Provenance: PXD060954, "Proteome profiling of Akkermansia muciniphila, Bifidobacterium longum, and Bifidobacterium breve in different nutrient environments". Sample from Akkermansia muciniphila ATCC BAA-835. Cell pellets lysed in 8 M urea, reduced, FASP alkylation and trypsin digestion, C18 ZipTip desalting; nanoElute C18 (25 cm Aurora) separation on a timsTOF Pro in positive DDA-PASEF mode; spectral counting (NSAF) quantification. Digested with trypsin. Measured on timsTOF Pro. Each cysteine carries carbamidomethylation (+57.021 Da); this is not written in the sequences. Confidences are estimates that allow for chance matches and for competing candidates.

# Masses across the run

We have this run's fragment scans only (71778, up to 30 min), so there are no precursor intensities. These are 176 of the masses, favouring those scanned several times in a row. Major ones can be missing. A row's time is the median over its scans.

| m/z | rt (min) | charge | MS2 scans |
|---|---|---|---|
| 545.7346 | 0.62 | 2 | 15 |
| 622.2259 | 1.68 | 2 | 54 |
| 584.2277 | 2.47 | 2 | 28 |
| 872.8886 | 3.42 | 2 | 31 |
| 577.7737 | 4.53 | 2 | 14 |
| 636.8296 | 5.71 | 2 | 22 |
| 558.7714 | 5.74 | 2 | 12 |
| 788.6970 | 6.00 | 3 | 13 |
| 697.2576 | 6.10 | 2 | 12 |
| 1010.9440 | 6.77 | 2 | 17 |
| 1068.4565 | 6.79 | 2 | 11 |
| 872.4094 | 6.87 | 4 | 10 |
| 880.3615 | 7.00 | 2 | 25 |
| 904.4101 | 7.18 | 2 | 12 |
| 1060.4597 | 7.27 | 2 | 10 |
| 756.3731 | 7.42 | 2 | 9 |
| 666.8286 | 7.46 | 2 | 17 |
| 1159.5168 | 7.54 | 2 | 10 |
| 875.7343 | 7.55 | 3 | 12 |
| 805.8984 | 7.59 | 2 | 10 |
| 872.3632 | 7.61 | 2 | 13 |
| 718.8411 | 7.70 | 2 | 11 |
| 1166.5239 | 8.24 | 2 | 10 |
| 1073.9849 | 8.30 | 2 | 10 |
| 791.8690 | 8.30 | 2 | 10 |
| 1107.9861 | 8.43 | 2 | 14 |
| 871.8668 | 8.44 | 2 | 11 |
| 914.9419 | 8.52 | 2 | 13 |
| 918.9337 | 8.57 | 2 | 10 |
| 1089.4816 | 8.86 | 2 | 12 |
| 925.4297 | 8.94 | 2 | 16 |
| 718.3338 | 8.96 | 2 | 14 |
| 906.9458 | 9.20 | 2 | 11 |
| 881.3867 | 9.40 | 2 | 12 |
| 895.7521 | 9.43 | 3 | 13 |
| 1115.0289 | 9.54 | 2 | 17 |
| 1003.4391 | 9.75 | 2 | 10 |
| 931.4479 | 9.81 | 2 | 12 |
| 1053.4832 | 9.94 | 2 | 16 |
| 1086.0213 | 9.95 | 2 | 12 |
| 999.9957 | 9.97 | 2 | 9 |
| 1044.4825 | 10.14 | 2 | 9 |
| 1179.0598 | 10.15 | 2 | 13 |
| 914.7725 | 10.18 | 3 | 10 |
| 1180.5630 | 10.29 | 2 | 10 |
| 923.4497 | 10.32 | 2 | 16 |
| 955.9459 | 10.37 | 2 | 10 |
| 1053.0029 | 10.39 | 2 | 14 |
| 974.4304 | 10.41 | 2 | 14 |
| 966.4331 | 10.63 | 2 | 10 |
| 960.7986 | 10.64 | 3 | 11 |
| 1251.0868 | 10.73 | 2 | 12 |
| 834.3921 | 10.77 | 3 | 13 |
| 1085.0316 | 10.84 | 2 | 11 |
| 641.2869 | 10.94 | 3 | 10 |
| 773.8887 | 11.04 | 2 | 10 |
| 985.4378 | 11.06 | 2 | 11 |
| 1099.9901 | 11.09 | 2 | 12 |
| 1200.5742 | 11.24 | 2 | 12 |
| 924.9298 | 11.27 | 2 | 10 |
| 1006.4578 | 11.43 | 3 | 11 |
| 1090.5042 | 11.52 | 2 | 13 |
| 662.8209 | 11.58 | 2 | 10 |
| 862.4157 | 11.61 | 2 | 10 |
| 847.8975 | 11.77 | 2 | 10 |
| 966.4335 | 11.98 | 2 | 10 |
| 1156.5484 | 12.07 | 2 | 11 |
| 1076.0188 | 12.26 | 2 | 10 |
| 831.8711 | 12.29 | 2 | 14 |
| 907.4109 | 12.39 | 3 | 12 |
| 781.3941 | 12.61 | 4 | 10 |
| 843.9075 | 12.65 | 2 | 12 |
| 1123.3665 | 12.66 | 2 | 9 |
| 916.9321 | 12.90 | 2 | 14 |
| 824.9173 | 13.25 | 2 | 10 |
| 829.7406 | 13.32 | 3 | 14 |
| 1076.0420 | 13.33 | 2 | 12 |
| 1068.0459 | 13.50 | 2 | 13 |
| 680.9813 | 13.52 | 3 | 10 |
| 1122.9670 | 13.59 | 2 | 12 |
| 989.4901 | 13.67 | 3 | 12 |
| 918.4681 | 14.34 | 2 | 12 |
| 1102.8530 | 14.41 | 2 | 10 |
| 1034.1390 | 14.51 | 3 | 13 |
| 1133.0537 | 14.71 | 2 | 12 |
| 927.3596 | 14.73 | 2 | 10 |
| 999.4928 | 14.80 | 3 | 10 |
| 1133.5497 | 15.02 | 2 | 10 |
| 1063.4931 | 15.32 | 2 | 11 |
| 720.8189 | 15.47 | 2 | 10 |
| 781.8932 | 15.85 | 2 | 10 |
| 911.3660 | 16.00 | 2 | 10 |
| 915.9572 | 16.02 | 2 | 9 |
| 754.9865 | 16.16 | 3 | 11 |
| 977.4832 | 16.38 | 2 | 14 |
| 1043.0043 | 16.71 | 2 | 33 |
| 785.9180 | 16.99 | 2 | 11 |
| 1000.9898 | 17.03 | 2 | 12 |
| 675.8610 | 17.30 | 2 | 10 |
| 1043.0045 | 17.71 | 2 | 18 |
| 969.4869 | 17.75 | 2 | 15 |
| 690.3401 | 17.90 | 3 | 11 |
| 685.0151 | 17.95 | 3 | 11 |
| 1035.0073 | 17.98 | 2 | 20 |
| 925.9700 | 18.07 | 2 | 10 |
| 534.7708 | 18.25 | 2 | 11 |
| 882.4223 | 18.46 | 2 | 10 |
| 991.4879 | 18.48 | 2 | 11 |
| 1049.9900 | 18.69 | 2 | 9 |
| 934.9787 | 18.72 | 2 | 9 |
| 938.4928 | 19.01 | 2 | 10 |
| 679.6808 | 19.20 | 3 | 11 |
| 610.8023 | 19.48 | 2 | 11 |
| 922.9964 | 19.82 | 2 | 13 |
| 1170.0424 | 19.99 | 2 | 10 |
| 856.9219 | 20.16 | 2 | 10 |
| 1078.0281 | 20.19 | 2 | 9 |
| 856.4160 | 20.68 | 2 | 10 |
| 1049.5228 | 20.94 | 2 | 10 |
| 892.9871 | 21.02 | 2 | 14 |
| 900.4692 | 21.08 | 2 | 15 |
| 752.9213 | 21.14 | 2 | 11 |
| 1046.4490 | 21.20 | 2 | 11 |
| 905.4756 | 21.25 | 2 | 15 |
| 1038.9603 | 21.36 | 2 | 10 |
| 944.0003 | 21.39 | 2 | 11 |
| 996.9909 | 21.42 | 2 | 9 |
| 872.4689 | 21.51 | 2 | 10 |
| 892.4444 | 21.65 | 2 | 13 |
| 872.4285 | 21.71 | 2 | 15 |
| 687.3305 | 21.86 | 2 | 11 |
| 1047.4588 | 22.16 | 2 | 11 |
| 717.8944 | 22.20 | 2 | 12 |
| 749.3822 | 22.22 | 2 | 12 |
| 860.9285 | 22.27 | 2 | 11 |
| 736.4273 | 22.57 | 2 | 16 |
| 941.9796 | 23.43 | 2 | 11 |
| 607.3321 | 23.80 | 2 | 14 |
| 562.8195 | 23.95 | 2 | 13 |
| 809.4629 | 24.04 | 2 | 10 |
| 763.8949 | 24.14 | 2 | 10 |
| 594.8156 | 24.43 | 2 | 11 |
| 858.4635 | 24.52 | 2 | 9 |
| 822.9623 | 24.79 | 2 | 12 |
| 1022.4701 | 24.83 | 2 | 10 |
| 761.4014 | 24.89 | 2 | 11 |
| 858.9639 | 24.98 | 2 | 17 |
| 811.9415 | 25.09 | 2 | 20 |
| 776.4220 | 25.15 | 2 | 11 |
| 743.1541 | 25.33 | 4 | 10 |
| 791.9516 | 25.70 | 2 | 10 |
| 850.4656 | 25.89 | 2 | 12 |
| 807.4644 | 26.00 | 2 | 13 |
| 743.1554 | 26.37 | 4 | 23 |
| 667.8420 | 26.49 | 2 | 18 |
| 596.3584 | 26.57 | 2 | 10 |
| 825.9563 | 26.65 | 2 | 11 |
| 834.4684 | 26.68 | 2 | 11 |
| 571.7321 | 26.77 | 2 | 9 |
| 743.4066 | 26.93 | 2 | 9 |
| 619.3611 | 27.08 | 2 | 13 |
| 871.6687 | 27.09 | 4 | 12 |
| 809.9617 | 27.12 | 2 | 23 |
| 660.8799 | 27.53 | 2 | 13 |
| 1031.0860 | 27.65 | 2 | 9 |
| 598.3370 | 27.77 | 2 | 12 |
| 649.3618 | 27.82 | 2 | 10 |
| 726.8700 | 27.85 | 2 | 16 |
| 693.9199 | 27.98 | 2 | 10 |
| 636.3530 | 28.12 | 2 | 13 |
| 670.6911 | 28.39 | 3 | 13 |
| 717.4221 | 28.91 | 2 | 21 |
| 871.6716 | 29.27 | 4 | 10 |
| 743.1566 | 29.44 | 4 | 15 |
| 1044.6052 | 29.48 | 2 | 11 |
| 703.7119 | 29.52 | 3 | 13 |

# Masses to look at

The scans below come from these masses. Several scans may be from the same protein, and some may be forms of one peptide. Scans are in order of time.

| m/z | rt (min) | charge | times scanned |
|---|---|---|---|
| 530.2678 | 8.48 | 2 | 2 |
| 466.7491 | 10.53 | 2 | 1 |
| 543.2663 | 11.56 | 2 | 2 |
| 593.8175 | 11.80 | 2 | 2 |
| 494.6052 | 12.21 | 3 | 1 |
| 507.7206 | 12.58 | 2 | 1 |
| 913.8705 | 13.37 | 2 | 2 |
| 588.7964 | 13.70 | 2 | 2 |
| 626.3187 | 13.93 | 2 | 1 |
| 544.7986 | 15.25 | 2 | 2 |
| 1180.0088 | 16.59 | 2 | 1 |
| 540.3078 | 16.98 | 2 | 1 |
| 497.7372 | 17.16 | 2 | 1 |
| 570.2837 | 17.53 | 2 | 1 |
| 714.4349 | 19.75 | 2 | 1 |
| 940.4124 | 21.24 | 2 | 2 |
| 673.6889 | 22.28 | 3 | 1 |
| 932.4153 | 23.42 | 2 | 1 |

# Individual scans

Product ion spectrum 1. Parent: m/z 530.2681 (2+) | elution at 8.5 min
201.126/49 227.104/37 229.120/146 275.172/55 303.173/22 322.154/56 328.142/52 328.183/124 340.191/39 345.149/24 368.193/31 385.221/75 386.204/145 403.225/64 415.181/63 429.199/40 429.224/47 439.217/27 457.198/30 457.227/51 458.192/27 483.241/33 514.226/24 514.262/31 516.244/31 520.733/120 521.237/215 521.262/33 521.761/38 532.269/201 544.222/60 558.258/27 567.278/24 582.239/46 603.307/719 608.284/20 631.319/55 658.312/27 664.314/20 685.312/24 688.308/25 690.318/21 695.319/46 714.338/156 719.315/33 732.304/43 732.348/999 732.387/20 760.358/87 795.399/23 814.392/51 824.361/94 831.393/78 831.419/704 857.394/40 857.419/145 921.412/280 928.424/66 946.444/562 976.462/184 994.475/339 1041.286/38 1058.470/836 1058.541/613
Fragment ions:
| m/z | ion |
|---|---|
| 275.172 | y2 +QK |
| 403.225 | y3 +Q |
| 532.269 | y4 +E |
| 603.307 | y5 +A |
| 732.348 | y6 +E |
| 831.419 | y7 +V |
| 946.444 | y8 +D |
| 229.120 | b2 +ID |
| 328.183 | b3 +V |
| 457.227 | b4 +E |
| 386.204 | y3-NH3 |
| 514.262 | y4-H2O |
| 714.338 | y6-H2O |
| 814.392 | y7-NH3 |
| 928.424 | y8-H2O |
| 439.217 | b4-H2O |
| 201.126 | a2 |
| 521.262 | prec-H2O++ |
| 521.761 | prec-NH3++ |
| 415.181 | int. DVEA |
Peptide: IDVEAEQQK - 99%
Protein: NAD(P)H dehydrogenase (Quinone) (Amuc_1809, B2UN16)
Likely also present: HPEIMEM[Oxidation]R (2+), giving y2 322.154, b5 608.284, y5 695.319, y6 824.361, y7 921.412

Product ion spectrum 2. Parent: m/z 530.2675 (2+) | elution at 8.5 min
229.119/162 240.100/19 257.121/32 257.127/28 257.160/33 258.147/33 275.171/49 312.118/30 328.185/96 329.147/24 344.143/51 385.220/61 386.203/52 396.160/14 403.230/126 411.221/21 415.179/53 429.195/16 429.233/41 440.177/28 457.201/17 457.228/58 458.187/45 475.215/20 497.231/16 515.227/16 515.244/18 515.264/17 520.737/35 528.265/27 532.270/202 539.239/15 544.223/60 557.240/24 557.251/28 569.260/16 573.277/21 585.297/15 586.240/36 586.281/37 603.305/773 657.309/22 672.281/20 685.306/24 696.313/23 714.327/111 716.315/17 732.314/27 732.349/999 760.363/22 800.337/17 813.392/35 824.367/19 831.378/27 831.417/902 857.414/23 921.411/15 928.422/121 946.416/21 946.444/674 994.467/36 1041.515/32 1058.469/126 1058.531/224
Same precursor as scan 1 and at about the same time. Shared peaks include that scan's b4, y2, y3, y4, y5, y6, y7 and y8.
Fragment ions:
| m/z | ion |
|---|---|
| 275.171 | y2 +QK |
| 403.230 | y3 +Q |
| 532.270 | y4 +E |
| 603.305 | y5 +A |
| 732.349 | y6 +E |
| 831.417 | y7 +V |
| 946.444 | y8 +D |
| 229.119 | b2 +ID |
| 328.185 | b3 +V |
| 457.228 | b4 +E |
| 528.265 | b5 +A |
| 657.309 | b6 +E |
| 257.160 | y2-H2O |
| 258.147 | y2-NH3 |
| 385.220 | y3-H2O |
| 386.203 | y3-NH3 |
| 515.244 | y4-NH3 |
| 585.297 | y5-H2O |
| 586.281 | y5-NH3 |
| 429.233 | a4 |
| 329.147 | int. AEQ |
| 344.143 | int. DVE |
| 415.179 | int. DVEA |
| 429.195 | int. VEAE |
| 457.201 | int. AEQQ |
| 458.187 | int. EAEQ |
Peptide: IDVEAEQQK - 99%
Protein: NAD(P)H dehydrogenase (Quinone) (Amuc_1809, B2UN16)

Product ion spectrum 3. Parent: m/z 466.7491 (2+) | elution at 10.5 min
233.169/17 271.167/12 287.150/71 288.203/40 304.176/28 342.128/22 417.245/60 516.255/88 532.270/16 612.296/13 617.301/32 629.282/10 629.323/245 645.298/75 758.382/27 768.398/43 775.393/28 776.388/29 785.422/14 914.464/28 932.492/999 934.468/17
Fragment ions:
| m/z | ion |
|---|---|
| 288.203 | y2 +LR |
| 417.245 | y3 +E |
| 532.270 | y4 +D |
| 629.323 | y5 +P |
| 785.422 | y6 +R |
| 304.176 | b2 +FR |
| 516.255 | b4 +PD |
| 645.298 | b5 +E |
| 758.382 | b6 +L |
| 612.296 | y5-NH3 |
| 768.398 | y6-NH3 |
| 287.150 | b2-NH3 |
| 617.301 | a5 |
| 932.492 | prec |
| 342.128 | int. PDE |
Peptide: FRPDELR - 99%
Protein: Cell divisionFtsK/SpoIIIE (Amuc_2076, B2UPB4)

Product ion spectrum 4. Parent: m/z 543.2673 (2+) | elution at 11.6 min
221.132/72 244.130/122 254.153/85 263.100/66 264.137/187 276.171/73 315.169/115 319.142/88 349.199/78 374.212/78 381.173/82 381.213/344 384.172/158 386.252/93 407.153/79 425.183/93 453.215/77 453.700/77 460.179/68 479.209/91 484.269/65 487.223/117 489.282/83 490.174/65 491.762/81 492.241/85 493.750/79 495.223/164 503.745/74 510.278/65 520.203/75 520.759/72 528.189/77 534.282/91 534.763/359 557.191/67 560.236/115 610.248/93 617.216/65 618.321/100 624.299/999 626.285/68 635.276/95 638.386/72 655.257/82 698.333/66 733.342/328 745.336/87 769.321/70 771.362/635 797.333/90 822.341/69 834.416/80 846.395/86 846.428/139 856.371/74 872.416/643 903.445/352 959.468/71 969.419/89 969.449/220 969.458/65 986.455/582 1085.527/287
Fragment ions:
| m/z | ion |
|---|---|
| 381.213 | y3 +YAK |
| 624.299 | y5 +DQ |
| 771.362 | y6 +F |
| 872.416 | y7 +T |
| 986.455 | y8 +N |
| 315.169 | b3 +VNT |
| 492.241 | y4-NH3 |
| 969.419 | y8-NH3 |
| 560.236 | b5-NH3 |
| 1085.527 | prec |
| 407.153 | int. DQY |
Peptide: VNTFDQYAK - 99%
Protein: Cell divisionFtsK/SpoIIIE (Amuc_2076, B2UPB4)

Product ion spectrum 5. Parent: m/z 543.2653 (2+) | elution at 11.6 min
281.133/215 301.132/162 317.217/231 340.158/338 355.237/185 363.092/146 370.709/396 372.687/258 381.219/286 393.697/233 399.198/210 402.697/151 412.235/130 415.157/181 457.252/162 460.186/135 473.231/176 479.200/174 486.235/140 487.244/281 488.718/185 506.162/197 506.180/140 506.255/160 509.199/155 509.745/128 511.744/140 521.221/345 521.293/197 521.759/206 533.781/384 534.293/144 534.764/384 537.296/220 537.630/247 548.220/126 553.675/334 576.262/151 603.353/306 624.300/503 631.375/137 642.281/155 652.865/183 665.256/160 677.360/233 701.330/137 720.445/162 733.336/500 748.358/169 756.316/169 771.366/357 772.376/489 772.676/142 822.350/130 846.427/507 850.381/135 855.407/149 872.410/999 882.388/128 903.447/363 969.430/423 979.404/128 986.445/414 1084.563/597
Same precursor as scan 4 and at about the same time. Shared peaks include scan 4's y3, y5, y6, y7 and y8.
Fragment ions:
| m/z | ion |
|---|---|
| 381.219 | y3 +YAK |
| 624.300 | y5 +DQ |
| 771.366 | y6 +F |
| 872.410 | y7 +T |
| 986.445 | y8 +N |
| 969.430 | y8-NH3 |
| 850.381 | b7-H2O |
Peptide: VNTFDQYAK - 99%
Protein: Cell divisionFtsK/SpoIIIE (Amuc_2076, B2UPB4)

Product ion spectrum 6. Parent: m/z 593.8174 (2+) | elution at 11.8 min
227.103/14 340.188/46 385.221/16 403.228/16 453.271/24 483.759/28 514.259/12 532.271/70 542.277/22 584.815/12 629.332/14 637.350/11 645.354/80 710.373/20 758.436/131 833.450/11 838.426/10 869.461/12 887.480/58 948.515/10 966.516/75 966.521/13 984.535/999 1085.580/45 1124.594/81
Fragment ions:
| m/z | ion |
|---|---|
| 403.228 | y3 +QQK |
| 532.271 | y4 +E |
| 645.354 | y5 +I |
| 758.436 | y6 +L |
| 887.480 | y7 +E |
| 984.535 | y8 +P |
| 1085.580 | y9 +T |
| 542.277 | b5 |
| 385.221 | y3-H2O |
| 514.259 | y4-H2O |
| 869.461 | y7-H2O |
| 966.521 | y8-H2O |
| 483.759 | y8-H2O++ |
| 637.350 | b6-H2O |
| 584.815 | prec-H2O++ |
| 227.103 | int. PE |
| 340.188 | int. PEL |
| 453.271 | int. PELI |
| 710.373 | int. PELIEQ |
Peptide: TTPELIEQQK - 99%
Protein: NAD(P)H dehydrogenase (Quinone) (Amuc_1809, B2UN16)

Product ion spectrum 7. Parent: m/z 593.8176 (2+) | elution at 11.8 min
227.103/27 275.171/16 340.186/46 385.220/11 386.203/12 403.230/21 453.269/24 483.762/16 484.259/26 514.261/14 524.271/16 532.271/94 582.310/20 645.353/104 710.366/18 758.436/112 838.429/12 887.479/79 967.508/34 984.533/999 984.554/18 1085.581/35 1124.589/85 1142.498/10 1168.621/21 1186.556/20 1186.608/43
The same precursor as scan 6 and at about the same time. The peaks in common include that scan's y3, y4, y5, y6, y7, y8 and y9.
Fragment ions:
| m/z | ion |
|---|---|
| 275.171 | y2 +QK |
| 403.230 | y3 +Q |
| 532.271 | y4 +E |
| 645.353 | y5 +I |
| 758.436 | y6 +L |
| 887.479 | y7 +E |
| 984.533 | y8 +P |
| 1085.581 | y9 +T |
| 385.220 | y3-H2O |
| 386.203 | y3-NH3 |
| 514.261 | y4-H2O |
| 967.508 | y8-NH3 |
| 483.762 | y8-H2O++ |
| 484.259 | y8-NH3++ |
| 524.271 | b5-H2O |
| 227.103 | int. PE |
| 340.186 | int. PEL |
| 453.269 | int. PELI |
| 582.310 | int. PELIE |
| 710.366 | int. PELIEQ |
Peptide: TTPELIEQQK - 99%
Protein: NAD(P)H dehydrogenase (Quinone) (Amuc_1809, B2UN16)

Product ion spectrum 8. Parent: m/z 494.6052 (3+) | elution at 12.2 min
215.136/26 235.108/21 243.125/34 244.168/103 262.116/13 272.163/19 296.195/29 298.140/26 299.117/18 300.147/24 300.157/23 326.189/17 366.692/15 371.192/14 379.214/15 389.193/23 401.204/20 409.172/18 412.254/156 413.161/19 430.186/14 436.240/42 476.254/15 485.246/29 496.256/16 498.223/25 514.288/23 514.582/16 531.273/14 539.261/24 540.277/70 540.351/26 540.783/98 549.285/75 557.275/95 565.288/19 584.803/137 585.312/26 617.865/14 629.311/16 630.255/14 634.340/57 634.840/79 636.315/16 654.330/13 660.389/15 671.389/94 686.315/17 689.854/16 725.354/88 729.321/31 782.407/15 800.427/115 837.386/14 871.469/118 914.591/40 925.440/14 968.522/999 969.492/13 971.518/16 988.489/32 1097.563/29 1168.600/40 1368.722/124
Fragment ions:
| m/z | ion |
|---|---|
| 244.168 | y2 +PK |
| 412.254 | y4 +PA |
| 540.351 | y5 +K |
| 671.389 | y6 +M |
| 800.427 | y7 +E |
| 871.469 | y8 +A |
| 436.240 | y8++ |
| 968.522 | y9 +P |
| 1097.563 | y10 +E |
| 549.285 | y10++ |
| 1168.600 | y11 +A |
| 584.803 | y11++ |
| 634.340 | y12++ +V |
| 1368.722 | y13 +T |
| 215.136 | b2 +IT |
| 514.288 | b5 +VAE |
| 476.254 | y9-NH3++ |
| 540.277 | y10-H2O++ |
| 296.195 | b3-H2O |
| 298.140 | int. AEP |
| 300.157 | int. VAE |
| 401.204 | int. TVAE |
| 557.275 | int. PAEMK |
| 654.330 | int. PAEMKP |
| 634.840 | y12++ 13C |
Peptide: ITVAEPAEMKPAPK - 99%
Protein: Cell divisionFtsK/SpoIIIE (Amuc_2076, B2UPB4)

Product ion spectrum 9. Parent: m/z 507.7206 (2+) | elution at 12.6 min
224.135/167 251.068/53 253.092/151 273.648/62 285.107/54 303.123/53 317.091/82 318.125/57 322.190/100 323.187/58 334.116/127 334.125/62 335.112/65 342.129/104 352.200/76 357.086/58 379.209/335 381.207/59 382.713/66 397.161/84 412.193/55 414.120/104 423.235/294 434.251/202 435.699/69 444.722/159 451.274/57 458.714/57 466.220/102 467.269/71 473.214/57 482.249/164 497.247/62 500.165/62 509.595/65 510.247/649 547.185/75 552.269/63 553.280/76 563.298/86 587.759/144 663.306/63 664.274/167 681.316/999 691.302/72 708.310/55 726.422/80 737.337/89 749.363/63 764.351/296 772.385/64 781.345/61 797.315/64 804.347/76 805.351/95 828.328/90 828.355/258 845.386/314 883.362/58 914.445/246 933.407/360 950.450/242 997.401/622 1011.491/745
Fragment ions:
| m/z | ion |
|---|---|
| 322.190 | y2 +FR |
| 423.235 | y3 +T |
| 552.269 | y4 +E |
| 681.316 | y5 +E |
| 828.355 | y6 +M[Oxidation] |
| 334.125 | b2 +WM[Oxidation] |
| 663.306 | y5-H2O |
Peptide: WM[Oxidation]EETFR - 99%
Protein: NAD(P)H dehydrogenase (Quinone) (Amuc_1809, B2UN16)

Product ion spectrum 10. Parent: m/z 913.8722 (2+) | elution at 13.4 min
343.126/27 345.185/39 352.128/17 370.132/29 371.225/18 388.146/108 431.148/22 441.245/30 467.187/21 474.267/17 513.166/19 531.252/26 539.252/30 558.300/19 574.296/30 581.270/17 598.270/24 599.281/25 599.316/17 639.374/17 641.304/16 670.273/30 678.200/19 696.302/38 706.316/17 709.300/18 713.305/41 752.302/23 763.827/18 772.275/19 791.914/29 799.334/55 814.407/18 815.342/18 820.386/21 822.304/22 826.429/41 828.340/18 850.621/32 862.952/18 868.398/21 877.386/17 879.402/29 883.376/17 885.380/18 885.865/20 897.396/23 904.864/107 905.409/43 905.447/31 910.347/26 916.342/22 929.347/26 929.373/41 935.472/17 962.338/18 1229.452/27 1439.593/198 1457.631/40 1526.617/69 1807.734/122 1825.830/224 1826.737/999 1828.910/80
Fragment ions:
| m/z | ion |
|---|---|
| 670.273 | y5 |
| 799.334 | y6 +E |
| 1229.452 | y10 |
| 1439.593 | y12 +PL |
| 1526.617 | y13 +S |
| 763.827 | y13++ |
| 885.380 | y16++ +GAD |
| 388.146 | b5 |
| 713.305 | b8 +PLD |
| 828.340 | b9 +D |
| 910.347 | y7-H2O |
| 370.132 | b5-H2O |
| 467.187 | b6-H2O |
| 904.864 | prec-H2O++ |
| 1826.737 | prec |
Peptide: GGADSPLDDAEEECYAK - 99%
Protein: Cell divisionFtsK/SpoIIIE (Amuc_2076, B2UPB4)

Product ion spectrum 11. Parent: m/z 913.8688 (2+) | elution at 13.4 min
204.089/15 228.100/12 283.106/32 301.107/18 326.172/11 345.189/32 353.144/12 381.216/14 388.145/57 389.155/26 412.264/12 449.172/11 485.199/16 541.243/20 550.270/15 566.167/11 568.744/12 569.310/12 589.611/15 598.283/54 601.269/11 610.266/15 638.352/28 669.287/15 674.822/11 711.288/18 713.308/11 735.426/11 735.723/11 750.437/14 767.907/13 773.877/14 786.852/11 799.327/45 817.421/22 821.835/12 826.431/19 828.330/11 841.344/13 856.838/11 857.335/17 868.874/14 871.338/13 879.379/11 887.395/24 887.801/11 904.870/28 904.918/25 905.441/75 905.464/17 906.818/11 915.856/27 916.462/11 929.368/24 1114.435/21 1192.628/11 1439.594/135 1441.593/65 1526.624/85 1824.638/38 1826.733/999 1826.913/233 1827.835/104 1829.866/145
Same precursor as scan 10 and at about the same time. Recurring here: that scan's b5, b8, b9, y6, y12 and y13.
Fragment ions:
| m/z | ion |
|---|---|
| 381.216 | y3 +YAK |
| 541.243 | y4 +C |
| 799.327 | y6 +EE |
| 1114.435 | y9 +DAE |
| 1439.594 | y12 +PLD |
| 1526.624 | y13 +S |
| 856.838 | y15++ +AD |
| 388.145 | b5 |
| 485.199 | b6 +P |
| 598.283 | b7 +L |
| 713.308 | b8 +D |
| 828.330 | b9 +D |
| 711.288 | y12-H2O++ |
| 283.106 | b4-H2O |
| 904.870 | prec-H2O++ |
| 1826.733 | prec |
| 857.335 | y15++ 13C |
Peptide: GGADSPLDDAEEECYAK - 99%
Protein: Cell divisionFtsK/SpoIIIE (Amuc_2076, B2UPB4)

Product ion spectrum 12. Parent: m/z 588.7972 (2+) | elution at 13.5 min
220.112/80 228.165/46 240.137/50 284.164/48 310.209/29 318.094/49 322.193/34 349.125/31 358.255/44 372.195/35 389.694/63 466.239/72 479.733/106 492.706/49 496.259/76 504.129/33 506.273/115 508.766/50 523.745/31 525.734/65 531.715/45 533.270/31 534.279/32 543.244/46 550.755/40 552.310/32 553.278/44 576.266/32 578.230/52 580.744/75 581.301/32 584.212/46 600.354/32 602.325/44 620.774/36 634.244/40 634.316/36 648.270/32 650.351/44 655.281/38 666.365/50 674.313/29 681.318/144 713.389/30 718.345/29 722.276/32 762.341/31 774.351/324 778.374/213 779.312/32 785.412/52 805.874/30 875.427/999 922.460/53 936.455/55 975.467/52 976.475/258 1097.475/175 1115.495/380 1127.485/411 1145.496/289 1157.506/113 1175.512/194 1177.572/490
Fragment ions:
| m/z | ion |
|---|---|
| 322.193 | y2 +FR |
| 681.318 | y5 +TEE |
| 778.374 | y6 +P |
| 389.694 | y6++ |
| 875.427 | y7 +P |
| 976.475 | y8 +T |
| 479.733 | y8-H2O++ |
| 523.745 | y9-NH3++ |
| 284.164 | b3-H2O |
Peptide: LSTPPTEEFR - 99%
Protein: Cell divisionFtsK/SpoIIIE (Amuc_2076, B2UPB4)

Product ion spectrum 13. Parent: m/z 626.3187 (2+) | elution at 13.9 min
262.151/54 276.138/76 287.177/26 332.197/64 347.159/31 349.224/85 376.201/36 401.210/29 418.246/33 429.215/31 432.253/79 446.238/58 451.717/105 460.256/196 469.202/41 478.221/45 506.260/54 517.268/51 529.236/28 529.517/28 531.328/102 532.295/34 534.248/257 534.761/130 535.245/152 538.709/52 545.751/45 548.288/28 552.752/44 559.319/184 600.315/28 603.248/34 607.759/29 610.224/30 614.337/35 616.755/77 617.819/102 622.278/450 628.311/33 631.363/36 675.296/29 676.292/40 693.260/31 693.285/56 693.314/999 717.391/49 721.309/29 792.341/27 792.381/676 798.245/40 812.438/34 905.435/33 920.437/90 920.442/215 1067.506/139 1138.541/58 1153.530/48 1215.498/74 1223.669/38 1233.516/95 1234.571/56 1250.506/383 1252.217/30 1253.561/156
Fragment ions:
| m/z | ion |
|---|---|
| 262.151 | y2 +SR |
| 478.221 | y4 +TD |
| 535.245 | y5 +G |
| 622.278 | y6 +S |
| 693.314 | y7 +A |
| 347.159 | y7++ |
| 792.381 | y8 +V |
| 920.442 | y9 +Q |
| 1067.506 | y10 +F |
| 1138.541 | y11 +A |
| 332.197 | b3 +IAF |
| 460.256 | b4 +Q |
| 559.319 | b5 +V |
| 717.391 | b7 +AS |
| 675.296 | y7-H2O |
| 676.292 | y7-NH3 |
| 451.717 | y9-H2O++ |
| 531.328 | a5 |
| 446.238 | int. AFQV |
Peptide: IAFQVASGTDSR - 99%
Protein: Cell divisionFtsK/SpoIIIE (Amuc_2076, B2UPB4)

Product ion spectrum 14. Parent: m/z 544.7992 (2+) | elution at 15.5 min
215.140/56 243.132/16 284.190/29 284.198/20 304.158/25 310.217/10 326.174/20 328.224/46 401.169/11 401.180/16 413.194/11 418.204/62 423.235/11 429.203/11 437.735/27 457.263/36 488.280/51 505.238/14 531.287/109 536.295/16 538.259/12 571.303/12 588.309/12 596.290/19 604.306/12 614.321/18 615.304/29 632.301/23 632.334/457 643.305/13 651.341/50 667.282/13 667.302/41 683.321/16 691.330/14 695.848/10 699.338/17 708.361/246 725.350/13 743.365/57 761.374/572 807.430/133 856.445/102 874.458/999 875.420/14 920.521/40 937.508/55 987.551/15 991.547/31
Fragment ions:
| m/z | ion |
|---|---|
| 304.158 | y2 +ER |
| 418.204 | y3 +N |
| 531.287 | y4 +L |
| 632.334 | y5 +T |
| 761.374 | y6 +E |
| 874.458 | y7 +L |
| 437.735 | y7++ |
| 987.551 | y8 +I |
| 215.140 | b2 +TI |
| 328.224 | b3 +L |
| 457.263 | b4 +E |
| 401.180 | y3-NH3 |
| 614.321 | y5-H2O |
| 615.304 | y5-NH3 |
| 743.365 | y6-H2O |
| 856.445 | y7-H2O |
| 310.217 | b3-H2O |
| 536.295 | prec-NH3++ |
| 243.132 | int. LE |
Peptide: TILETLNER - 99%
Protein: NAD(P)H dehydrogenase (Quinone) (Amuc_1809, B2UN16)

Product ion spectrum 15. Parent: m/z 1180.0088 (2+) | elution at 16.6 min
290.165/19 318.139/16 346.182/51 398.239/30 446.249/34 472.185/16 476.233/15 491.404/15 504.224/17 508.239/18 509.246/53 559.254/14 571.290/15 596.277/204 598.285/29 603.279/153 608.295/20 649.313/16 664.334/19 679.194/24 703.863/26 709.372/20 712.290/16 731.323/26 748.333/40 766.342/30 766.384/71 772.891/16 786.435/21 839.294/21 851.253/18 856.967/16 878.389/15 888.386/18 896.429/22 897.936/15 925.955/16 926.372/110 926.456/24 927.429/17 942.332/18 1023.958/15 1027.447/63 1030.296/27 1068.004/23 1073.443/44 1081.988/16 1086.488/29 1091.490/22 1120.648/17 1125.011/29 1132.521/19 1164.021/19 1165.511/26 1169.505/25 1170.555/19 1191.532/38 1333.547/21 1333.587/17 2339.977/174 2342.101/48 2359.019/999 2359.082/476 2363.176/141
Fragment ions:
| m/z | ion |
|---|---|
| 346.182 | y3 +GNR |
| 509.246 | y4 +Y |
| 596.277 | y5 +S |
| 766.384 | y7 +GI |
| 1027.447 | y9 +TC |
| 603.279 | b5 |
| 766.342 | b6 +Y |
| 926.372 | b7 +C |
| 1169.505 | b10 +GSV |
| 748.333 | b6-H2O |
| 2359.019 | prec |
Peptide: LTQMEYCGSVYTCGISYGNR - 99%
Protein: NAD(P)H dehydrogenase (Quinone) (Amuc_1809, B2UN16)

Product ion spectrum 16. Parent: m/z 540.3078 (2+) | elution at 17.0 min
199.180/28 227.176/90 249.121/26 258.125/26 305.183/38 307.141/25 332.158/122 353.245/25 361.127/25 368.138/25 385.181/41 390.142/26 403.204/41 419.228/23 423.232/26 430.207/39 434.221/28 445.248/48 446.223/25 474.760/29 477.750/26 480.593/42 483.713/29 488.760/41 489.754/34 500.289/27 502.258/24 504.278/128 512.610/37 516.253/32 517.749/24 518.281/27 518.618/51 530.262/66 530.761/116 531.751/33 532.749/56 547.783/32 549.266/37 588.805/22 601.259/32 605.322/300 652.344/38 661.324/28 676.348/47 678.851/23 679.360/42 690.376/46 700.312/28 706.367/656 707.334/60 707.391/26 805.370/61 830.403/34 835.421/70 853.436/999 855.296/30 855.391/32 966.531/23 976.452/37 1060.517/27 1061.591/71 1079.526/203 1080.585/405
Fragment ions:
| m/z | ion |
|---|---|
| 423.232 | y3 +TFR |
| 853.436 | y7 |
| 966.531 | y8 +I |
| 227.176 | b2 +II |
| 835.421 | y7-H2O |
| 474.760 | y8-H2O++ |
| 199.180 | a2 |
Peptide: IIDTLTTFR - 80%
Protein: Cell divisionFtsK/SpoIIIE (Amuc_2076, B2UPB4), if the peptide is right

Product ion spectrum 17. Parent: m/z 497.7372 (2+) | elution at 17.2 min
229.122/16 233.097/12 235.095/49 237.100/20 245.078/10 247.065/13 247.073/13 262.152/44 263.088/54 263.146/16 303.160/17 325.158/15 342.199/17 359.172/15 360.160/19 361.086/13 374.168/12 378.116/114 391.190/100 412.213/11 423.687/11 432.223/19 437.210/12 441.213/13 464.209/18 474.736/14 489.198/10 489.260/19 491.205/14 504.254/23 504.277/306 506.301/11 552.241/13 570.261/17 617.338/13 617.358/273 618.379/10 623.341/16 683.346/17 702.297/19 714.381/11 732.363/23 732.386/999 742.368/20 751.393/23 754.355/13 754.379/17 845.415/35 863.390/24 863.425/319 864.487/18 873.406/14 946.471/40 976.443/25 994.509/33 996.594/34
Fragment ions:
| m/z | ion |
|---|---|
| 262.152 | y2 +SR |
| 391.190 | y3 +E |
| 504.277 | y4 +L |
| 617.358 | y5 +L |
| 732.386 | y6 +D |
| 863.425 | y7 +M |
| 432.223 | y7++ |
| 263.088 | b2 +MM |
| 378.116 | b3 +D |
| 491.205 | b4 +L |
| 374.168 | y3-NH3 |
| 714.381 | y6-H2O |
| 845.415 | y7-H2O |
| 245.078 | b2-H2O |
| 235.095 | a2 |
| 247.073 | int. MD |
| 342.199 | int. DLL |
| 360.160 | int. MDL |
Peptide: MMDLLESR - 99%
Protein: Cell divisionFtsK/SpoIIIE (Amuc_2076, B2UPB4)

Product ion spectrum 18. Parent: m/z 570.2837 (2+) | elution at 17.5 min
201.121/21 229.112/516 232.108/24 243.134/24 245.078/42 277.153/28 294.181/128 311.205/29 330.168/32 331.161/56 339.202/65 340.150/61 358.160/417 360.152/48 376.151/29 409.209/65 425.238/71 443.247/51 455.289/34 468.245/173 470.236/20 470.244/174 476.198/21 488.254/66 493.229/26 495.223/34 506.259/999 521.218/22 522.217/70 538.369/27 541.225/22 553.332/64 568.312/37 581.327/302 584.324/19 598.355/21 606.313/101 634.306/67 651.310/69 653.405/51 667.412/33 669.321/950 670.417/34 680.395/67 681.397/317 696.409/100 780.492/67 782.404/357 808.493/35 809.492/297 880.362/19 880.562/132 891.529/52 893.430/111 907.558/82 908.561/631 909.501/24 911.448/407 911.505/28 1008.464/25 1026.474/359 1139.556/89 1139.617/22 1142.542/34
Fragment ions:
| m/z | ion |
|---|---|
| 294.181 | y2 +FK |
| 409.209 | y3 +D |
| 506.259 | y4 +P |
| 669.321 | y5 +Y |
| 782.404 | y6 +L |
| 911.448 | y7 +E |
| 1026.474 | y8 +D |
| 358.160 | b3 +LDE |
| 634.306 | b5 +LY |
| 277.153 | y2-NH3 |
| 488.254 | y4-H2O |
| 651.310 | y5-H2O |
| 893.430 | y7-H2O |
| 1008.464 | y8-H2O |
| 340.150 | b3-H2O |
| 201.121 | a2 |
| 330.168 | a3 |
| 606.313 | a5 |
| 1139.556 | prec |
| 243.134 | int. EL |
| 245.078 | int. DE |
| 360.152 | int. PDF |
| 376.151 | int. YPD |
Peptide: LDELYPDFK - 99%
Protein: NAD(P)H dehydrogenase (Quinone) (Amuc_1809, B2UN16)

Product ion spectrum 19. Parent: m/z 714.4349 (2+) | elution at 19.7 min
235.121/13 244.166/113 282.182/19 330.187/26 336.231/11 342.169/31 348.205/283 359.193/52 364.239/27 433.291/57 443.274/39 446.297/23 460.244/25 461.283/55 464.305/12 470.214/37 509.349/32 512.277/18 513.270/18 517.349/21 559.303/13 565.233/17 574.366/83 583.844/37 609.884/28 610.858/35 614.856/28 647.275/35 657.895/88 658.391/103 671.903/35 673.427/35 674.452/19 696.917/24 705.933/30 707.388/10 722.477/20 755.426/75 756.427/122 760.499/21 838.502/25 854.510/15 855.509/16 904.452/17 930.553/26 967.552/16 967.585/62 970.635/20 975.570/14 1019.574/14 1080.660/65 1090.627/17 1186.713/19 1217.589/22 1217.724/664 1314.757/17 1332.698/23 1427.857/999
Fragment ions:
| m/z | ion |
|---|---|
| 244.166 | y2 +PK |
| 359.193 | y3 +D |
| 460.244 | y4 +T |
| 559.303 | y5 +V |
| 755.426 | y7 +PV |
| 854.510 | y8 +V |
| 967.585 | y9 +I |
| 1080.660 | y10 +L |
| 1217.724 | y11 +H |
| 1314.757 | y12 +P |
| 657.895 | y12++ |
| 348.205 | b3 +LPH |
| 461.283 | b4 +L |
| 574.366 | b5 +I |
| 673.427 | b6 +V |
| 342.169 | y3-NH3 |
| 330.187 | b3-H2O |
| 443.274 | b4-H2O |
| 583.844 | b11-H2O++ |
| 433.291 | a4 |
| 705.933 | prec-NH3++ |
| 1427.857 | prec |
| 235.121 | int. PH |
| 658.391 | y12++ 13C |
Peptide: LPHLIVPVVTDPK - 99%
Protein: Cell divisionFtsK/SpoIIIE (Amuc_2076, B2UPB4)

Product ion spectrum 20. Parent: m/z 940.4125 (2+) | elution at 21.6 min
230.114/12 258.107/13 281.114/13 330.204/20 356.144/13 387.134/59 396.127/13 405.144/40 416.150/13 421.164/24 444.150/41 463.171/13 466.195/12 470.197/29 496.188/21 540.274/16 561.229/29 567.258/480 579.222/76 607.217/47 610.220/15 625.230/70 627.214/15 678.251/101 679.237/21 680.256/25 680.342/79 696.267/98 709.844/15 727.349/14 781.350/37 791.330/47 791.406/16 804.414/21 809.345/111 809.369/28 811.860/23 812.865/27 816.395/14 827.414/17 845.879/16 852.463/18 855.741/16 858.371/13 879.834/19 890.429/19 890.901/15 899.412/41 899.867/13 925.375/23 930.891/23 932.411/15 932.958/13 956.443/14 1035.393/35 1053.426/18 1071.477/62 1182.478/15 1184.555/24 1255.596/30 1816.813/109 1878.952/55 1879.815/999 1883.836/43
Fragment ions:
| m/z | ion |
|---|---|
| 567.258 | y4 |
| 680.342 | y5 +L |
| 827.414 | y6 +F |
| 956.443 | y7 +E |
| 1071.477 | y8 +D |
| 1184.555 | y9 +I |
| 1255.596 | y10 +A |
| 709.844 | y11++ +Y |
| 811.860 | y13++ +M[Oxidation]G |
| 258.107 | b3 +EGA |
| 405.144 | b4 +M[Oxidation] |
| 625.230 | b6 +GY |
| 696.267 | b7 +A |
| 809.345 | b8 +I |
| 1053.426 | b10 +DE |
| 387.134 | b4-H2O |
| 444.150 | b5-H2O |
| 561.229 | b6-CH4SO |
| 607.217 | b6-H2O |
| 678.251 | b7-H2O |
| 791.330 | b8-H2O |
| 1035.393 | b10-H2O |
| 1182.478 | b11-H2O |
| 230.114 | a3 |
| 781.350 | a8 |
| 1879.815 | prec |
Peptide: EGAM[Oxidation]GYAIDEFLPCYK - 99%
Protein: NAD(P)H dehydrogenase (Quinone) (Amuc_1809, B2UN16)

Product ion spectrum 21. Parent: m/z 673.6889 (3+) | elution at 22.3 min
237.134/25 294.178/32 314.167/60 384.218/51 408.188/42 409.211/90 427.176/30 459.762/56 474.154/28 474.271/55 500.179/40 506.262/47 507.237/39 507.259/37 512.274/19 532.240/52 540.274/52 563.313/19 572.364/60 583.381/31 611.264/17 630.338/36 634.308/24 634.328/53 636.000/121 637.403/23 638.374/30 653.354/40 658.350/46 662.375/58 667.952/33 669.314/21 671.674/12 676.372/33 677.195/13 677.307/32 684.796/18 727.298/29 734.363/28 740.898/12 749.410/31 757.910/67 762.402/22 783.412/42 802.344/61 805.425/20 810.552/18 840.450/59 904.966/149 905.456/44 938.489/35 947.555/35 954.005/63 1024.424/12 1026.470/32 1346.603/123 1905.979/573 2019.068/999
Fragment ions:
| m/z | ion |
|---|---|
| 294.178 | y2 +FK |
| 409.211 | y3 +D |
| 506.262 | y4 +P |
| 669.314 | y5 +Y |
| 1026.470 | y8 +DEL |
| 634.328 | y10++ +KL |
| 840.450 | y14++ |
| 904.966 | y15++ +E |
| 1905.979 | y16 +P |
| 636.000 | y16+++ |
| 540.274 | b5 |
| 653.354 | b6 +L |
| 512.274 | a5 |
| 2019.068 | prec |
Peptide: LPEAELVKLDELYPDFK - 45%; or LPEAEIVKLDELYPDFK - 45%
I/L variants: identical fragment masses.
Protein: NAD(P)H dehydrogenase (Quinone) (Amuc_1809, B2UN16)

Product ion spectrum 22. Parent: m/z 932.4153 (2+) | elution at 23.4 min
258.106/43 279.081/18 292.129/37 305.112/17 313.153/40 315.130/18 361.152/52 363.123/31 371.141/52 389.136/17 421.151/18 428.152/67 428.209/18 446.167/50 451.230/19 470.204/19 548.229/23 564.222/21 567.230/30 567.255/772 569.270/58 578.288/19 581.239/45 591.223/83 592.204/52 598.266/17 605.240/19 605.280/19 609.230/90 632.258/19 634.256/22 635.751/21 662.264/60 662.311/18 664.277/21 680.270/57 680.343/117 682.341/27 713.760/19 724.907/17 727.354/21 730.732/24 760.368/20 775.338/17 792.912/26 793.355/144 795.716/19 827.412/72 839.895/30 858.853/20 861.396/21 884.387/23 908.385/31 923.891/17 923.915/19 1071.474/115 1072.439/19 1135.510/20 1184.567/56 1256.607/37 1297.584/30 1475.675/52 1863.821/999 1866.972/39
Compared with scan 20, this peptide measures about 15.99 Da lighter. The peaks in common include scan 20's b3, y4, y5, y6, y8 and y9. Moved by the same mass: scan 20's b6 to 609.230, b7 to 680.270, b8 to 793.355.
Fragment ions:
| m/z | ion |
|---|---|
| 470.204 | y3 +CYK |
| 567.255 | y4 +P |
| 680.343 | y5 +L |
| 827.412 | y6 +F |
| 1071.474 | y8 +DE |
| 1184.567 | y9 +I |
| 1475.675 | y12 +GYA |
| 258.106 | b3 +EGA |
| 446.167 | b5 +MG |
| 609.230 | b6 +Y |
| 680.270 | b7 +A |
| 793.355 | b8 +I |
| 908.385 | b9 +D |
| 1297.584 | b12 +EFL |
| 371.141 | b4-H2O |
| 428.152 | b5-H2O |
| 591.223 | b6-H2O |
| 662.264 | b7-H2O |
| 775.338 | b8-H2O |
| 581.239 | a6 |
| 923.915 | prec-NH3++ |
| 1863.821 | prec |
| 292.129 | int. GYA |
| 421.151 | int. PCY |
Peptide: EGAMGYAIDEFLPCYK - 99%
Protein: NAD(P)H dehydrogenase (Quinone) (Amuc_1809, B2UN16)

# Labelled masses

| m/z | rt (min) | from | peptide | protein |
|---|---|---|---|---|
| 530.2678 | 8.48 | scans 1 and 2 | IDVEAEQQK | NAD(P)H dehydrogenase (Quinone) (B2UN16) |
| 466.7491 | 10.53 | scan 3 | FRPDELR | Cell divisionFtsK/SpoIIIE (B2UPB4) |
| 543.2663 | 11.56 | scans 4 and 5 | VNTFDQYAK | Cell divisionFtsK/SpoIIIE (B2UPB4) |
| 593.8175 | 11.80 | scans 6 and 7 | TTPELIEQQK | NAD(P)H dehydrogenase (Quinone) (B2UN16) |
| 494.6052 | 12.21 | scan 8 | ITVAEPAEMKPAPK | Cell divisionFtsK/SpoIIIE (B2UPB4) |
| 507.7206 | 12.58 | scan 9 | WM[Oxidation]EETFR | NAD(P)H dehydrogenase (Quinone) (B2UN16) |
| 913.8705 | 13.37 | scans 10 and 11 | GGADSPLDDAEEECYAK | Cell divisionFtsK/SpoIIIE (B2UPB4) |
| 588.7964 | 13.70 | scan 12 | LSTPPTEEFR | Cell divisionFtsK/SpoIIIE (B2UPB4) |
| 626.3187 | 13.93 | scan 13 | IAFQVASGTDSR | Cell divisionFtsK/SpoIIIE (B2UPB4) |
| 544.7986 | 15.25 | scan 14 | TILETLNER | NAD(P)H dehydrogenase (Quinone) (B2UN16) |
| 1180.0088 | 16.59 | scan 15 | LTQMEYCGSVYTCGISYGNR | NAD(P)H dehydrogenase (Quinone) (B2UN16) |
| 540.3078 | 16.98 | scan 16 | IIDTLTTFR (uncertain) | Cell divisionFtsK/SpoIIIE (B2UPB4), if the peptide is right |
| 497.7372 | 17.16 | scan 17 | MMDLLESR | Cell divisionFtsK/SpoIIIE (B2UPB4) |
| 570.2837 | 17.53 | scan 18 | LDELYPDFK | NAD(P)H dehydrogenase (Quinone) (B2UN16) |
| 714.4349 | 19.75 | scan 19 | LPHLIVPVVTDPK | Cell divisionFtsK/SpoIIIE (B2UPB4) |
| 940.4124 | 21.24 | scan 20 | EGAM[Oxidation]GYAIDEFLPCYK | NAD(P)H dehydrogenase (Quinone) (B2UN16) |
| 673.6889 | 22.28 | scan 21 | LPEAELVKLDELYPDFK (I or L uncertain) | NAD(P)H dehydrogenase (Quinone) (B2UN16) |
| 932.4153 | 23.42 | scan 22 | EGAMGYAIDEFLPCYK | NAD(P)H dehydrogenase (Quinone) (B2UN16) |

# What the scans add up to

- Scans 1, 2, 6, 7, 9, 14, 15, 18, 20, 21 and 22: 8 peptides of NAD(P)H dehydrogenase (Quinone) (Amuc_1809, B2UN16). These scans cover residues 21-55, 80-86, 119-134 and 139-168 of its 185 residues.
- Scans 3, 4, 5, 8, 10, 11, 12, 13, 17 and 19: 8 peptides of Cell divisionFtsK/SpoIIIE (Amuc_2076, B2UPB4). These scans cover residues 273-286, 293-302, 371-379, 480-486, 503-515, 667-678, 747-763 and 793-800 of its 818 residues. Scan 16 may belong here too.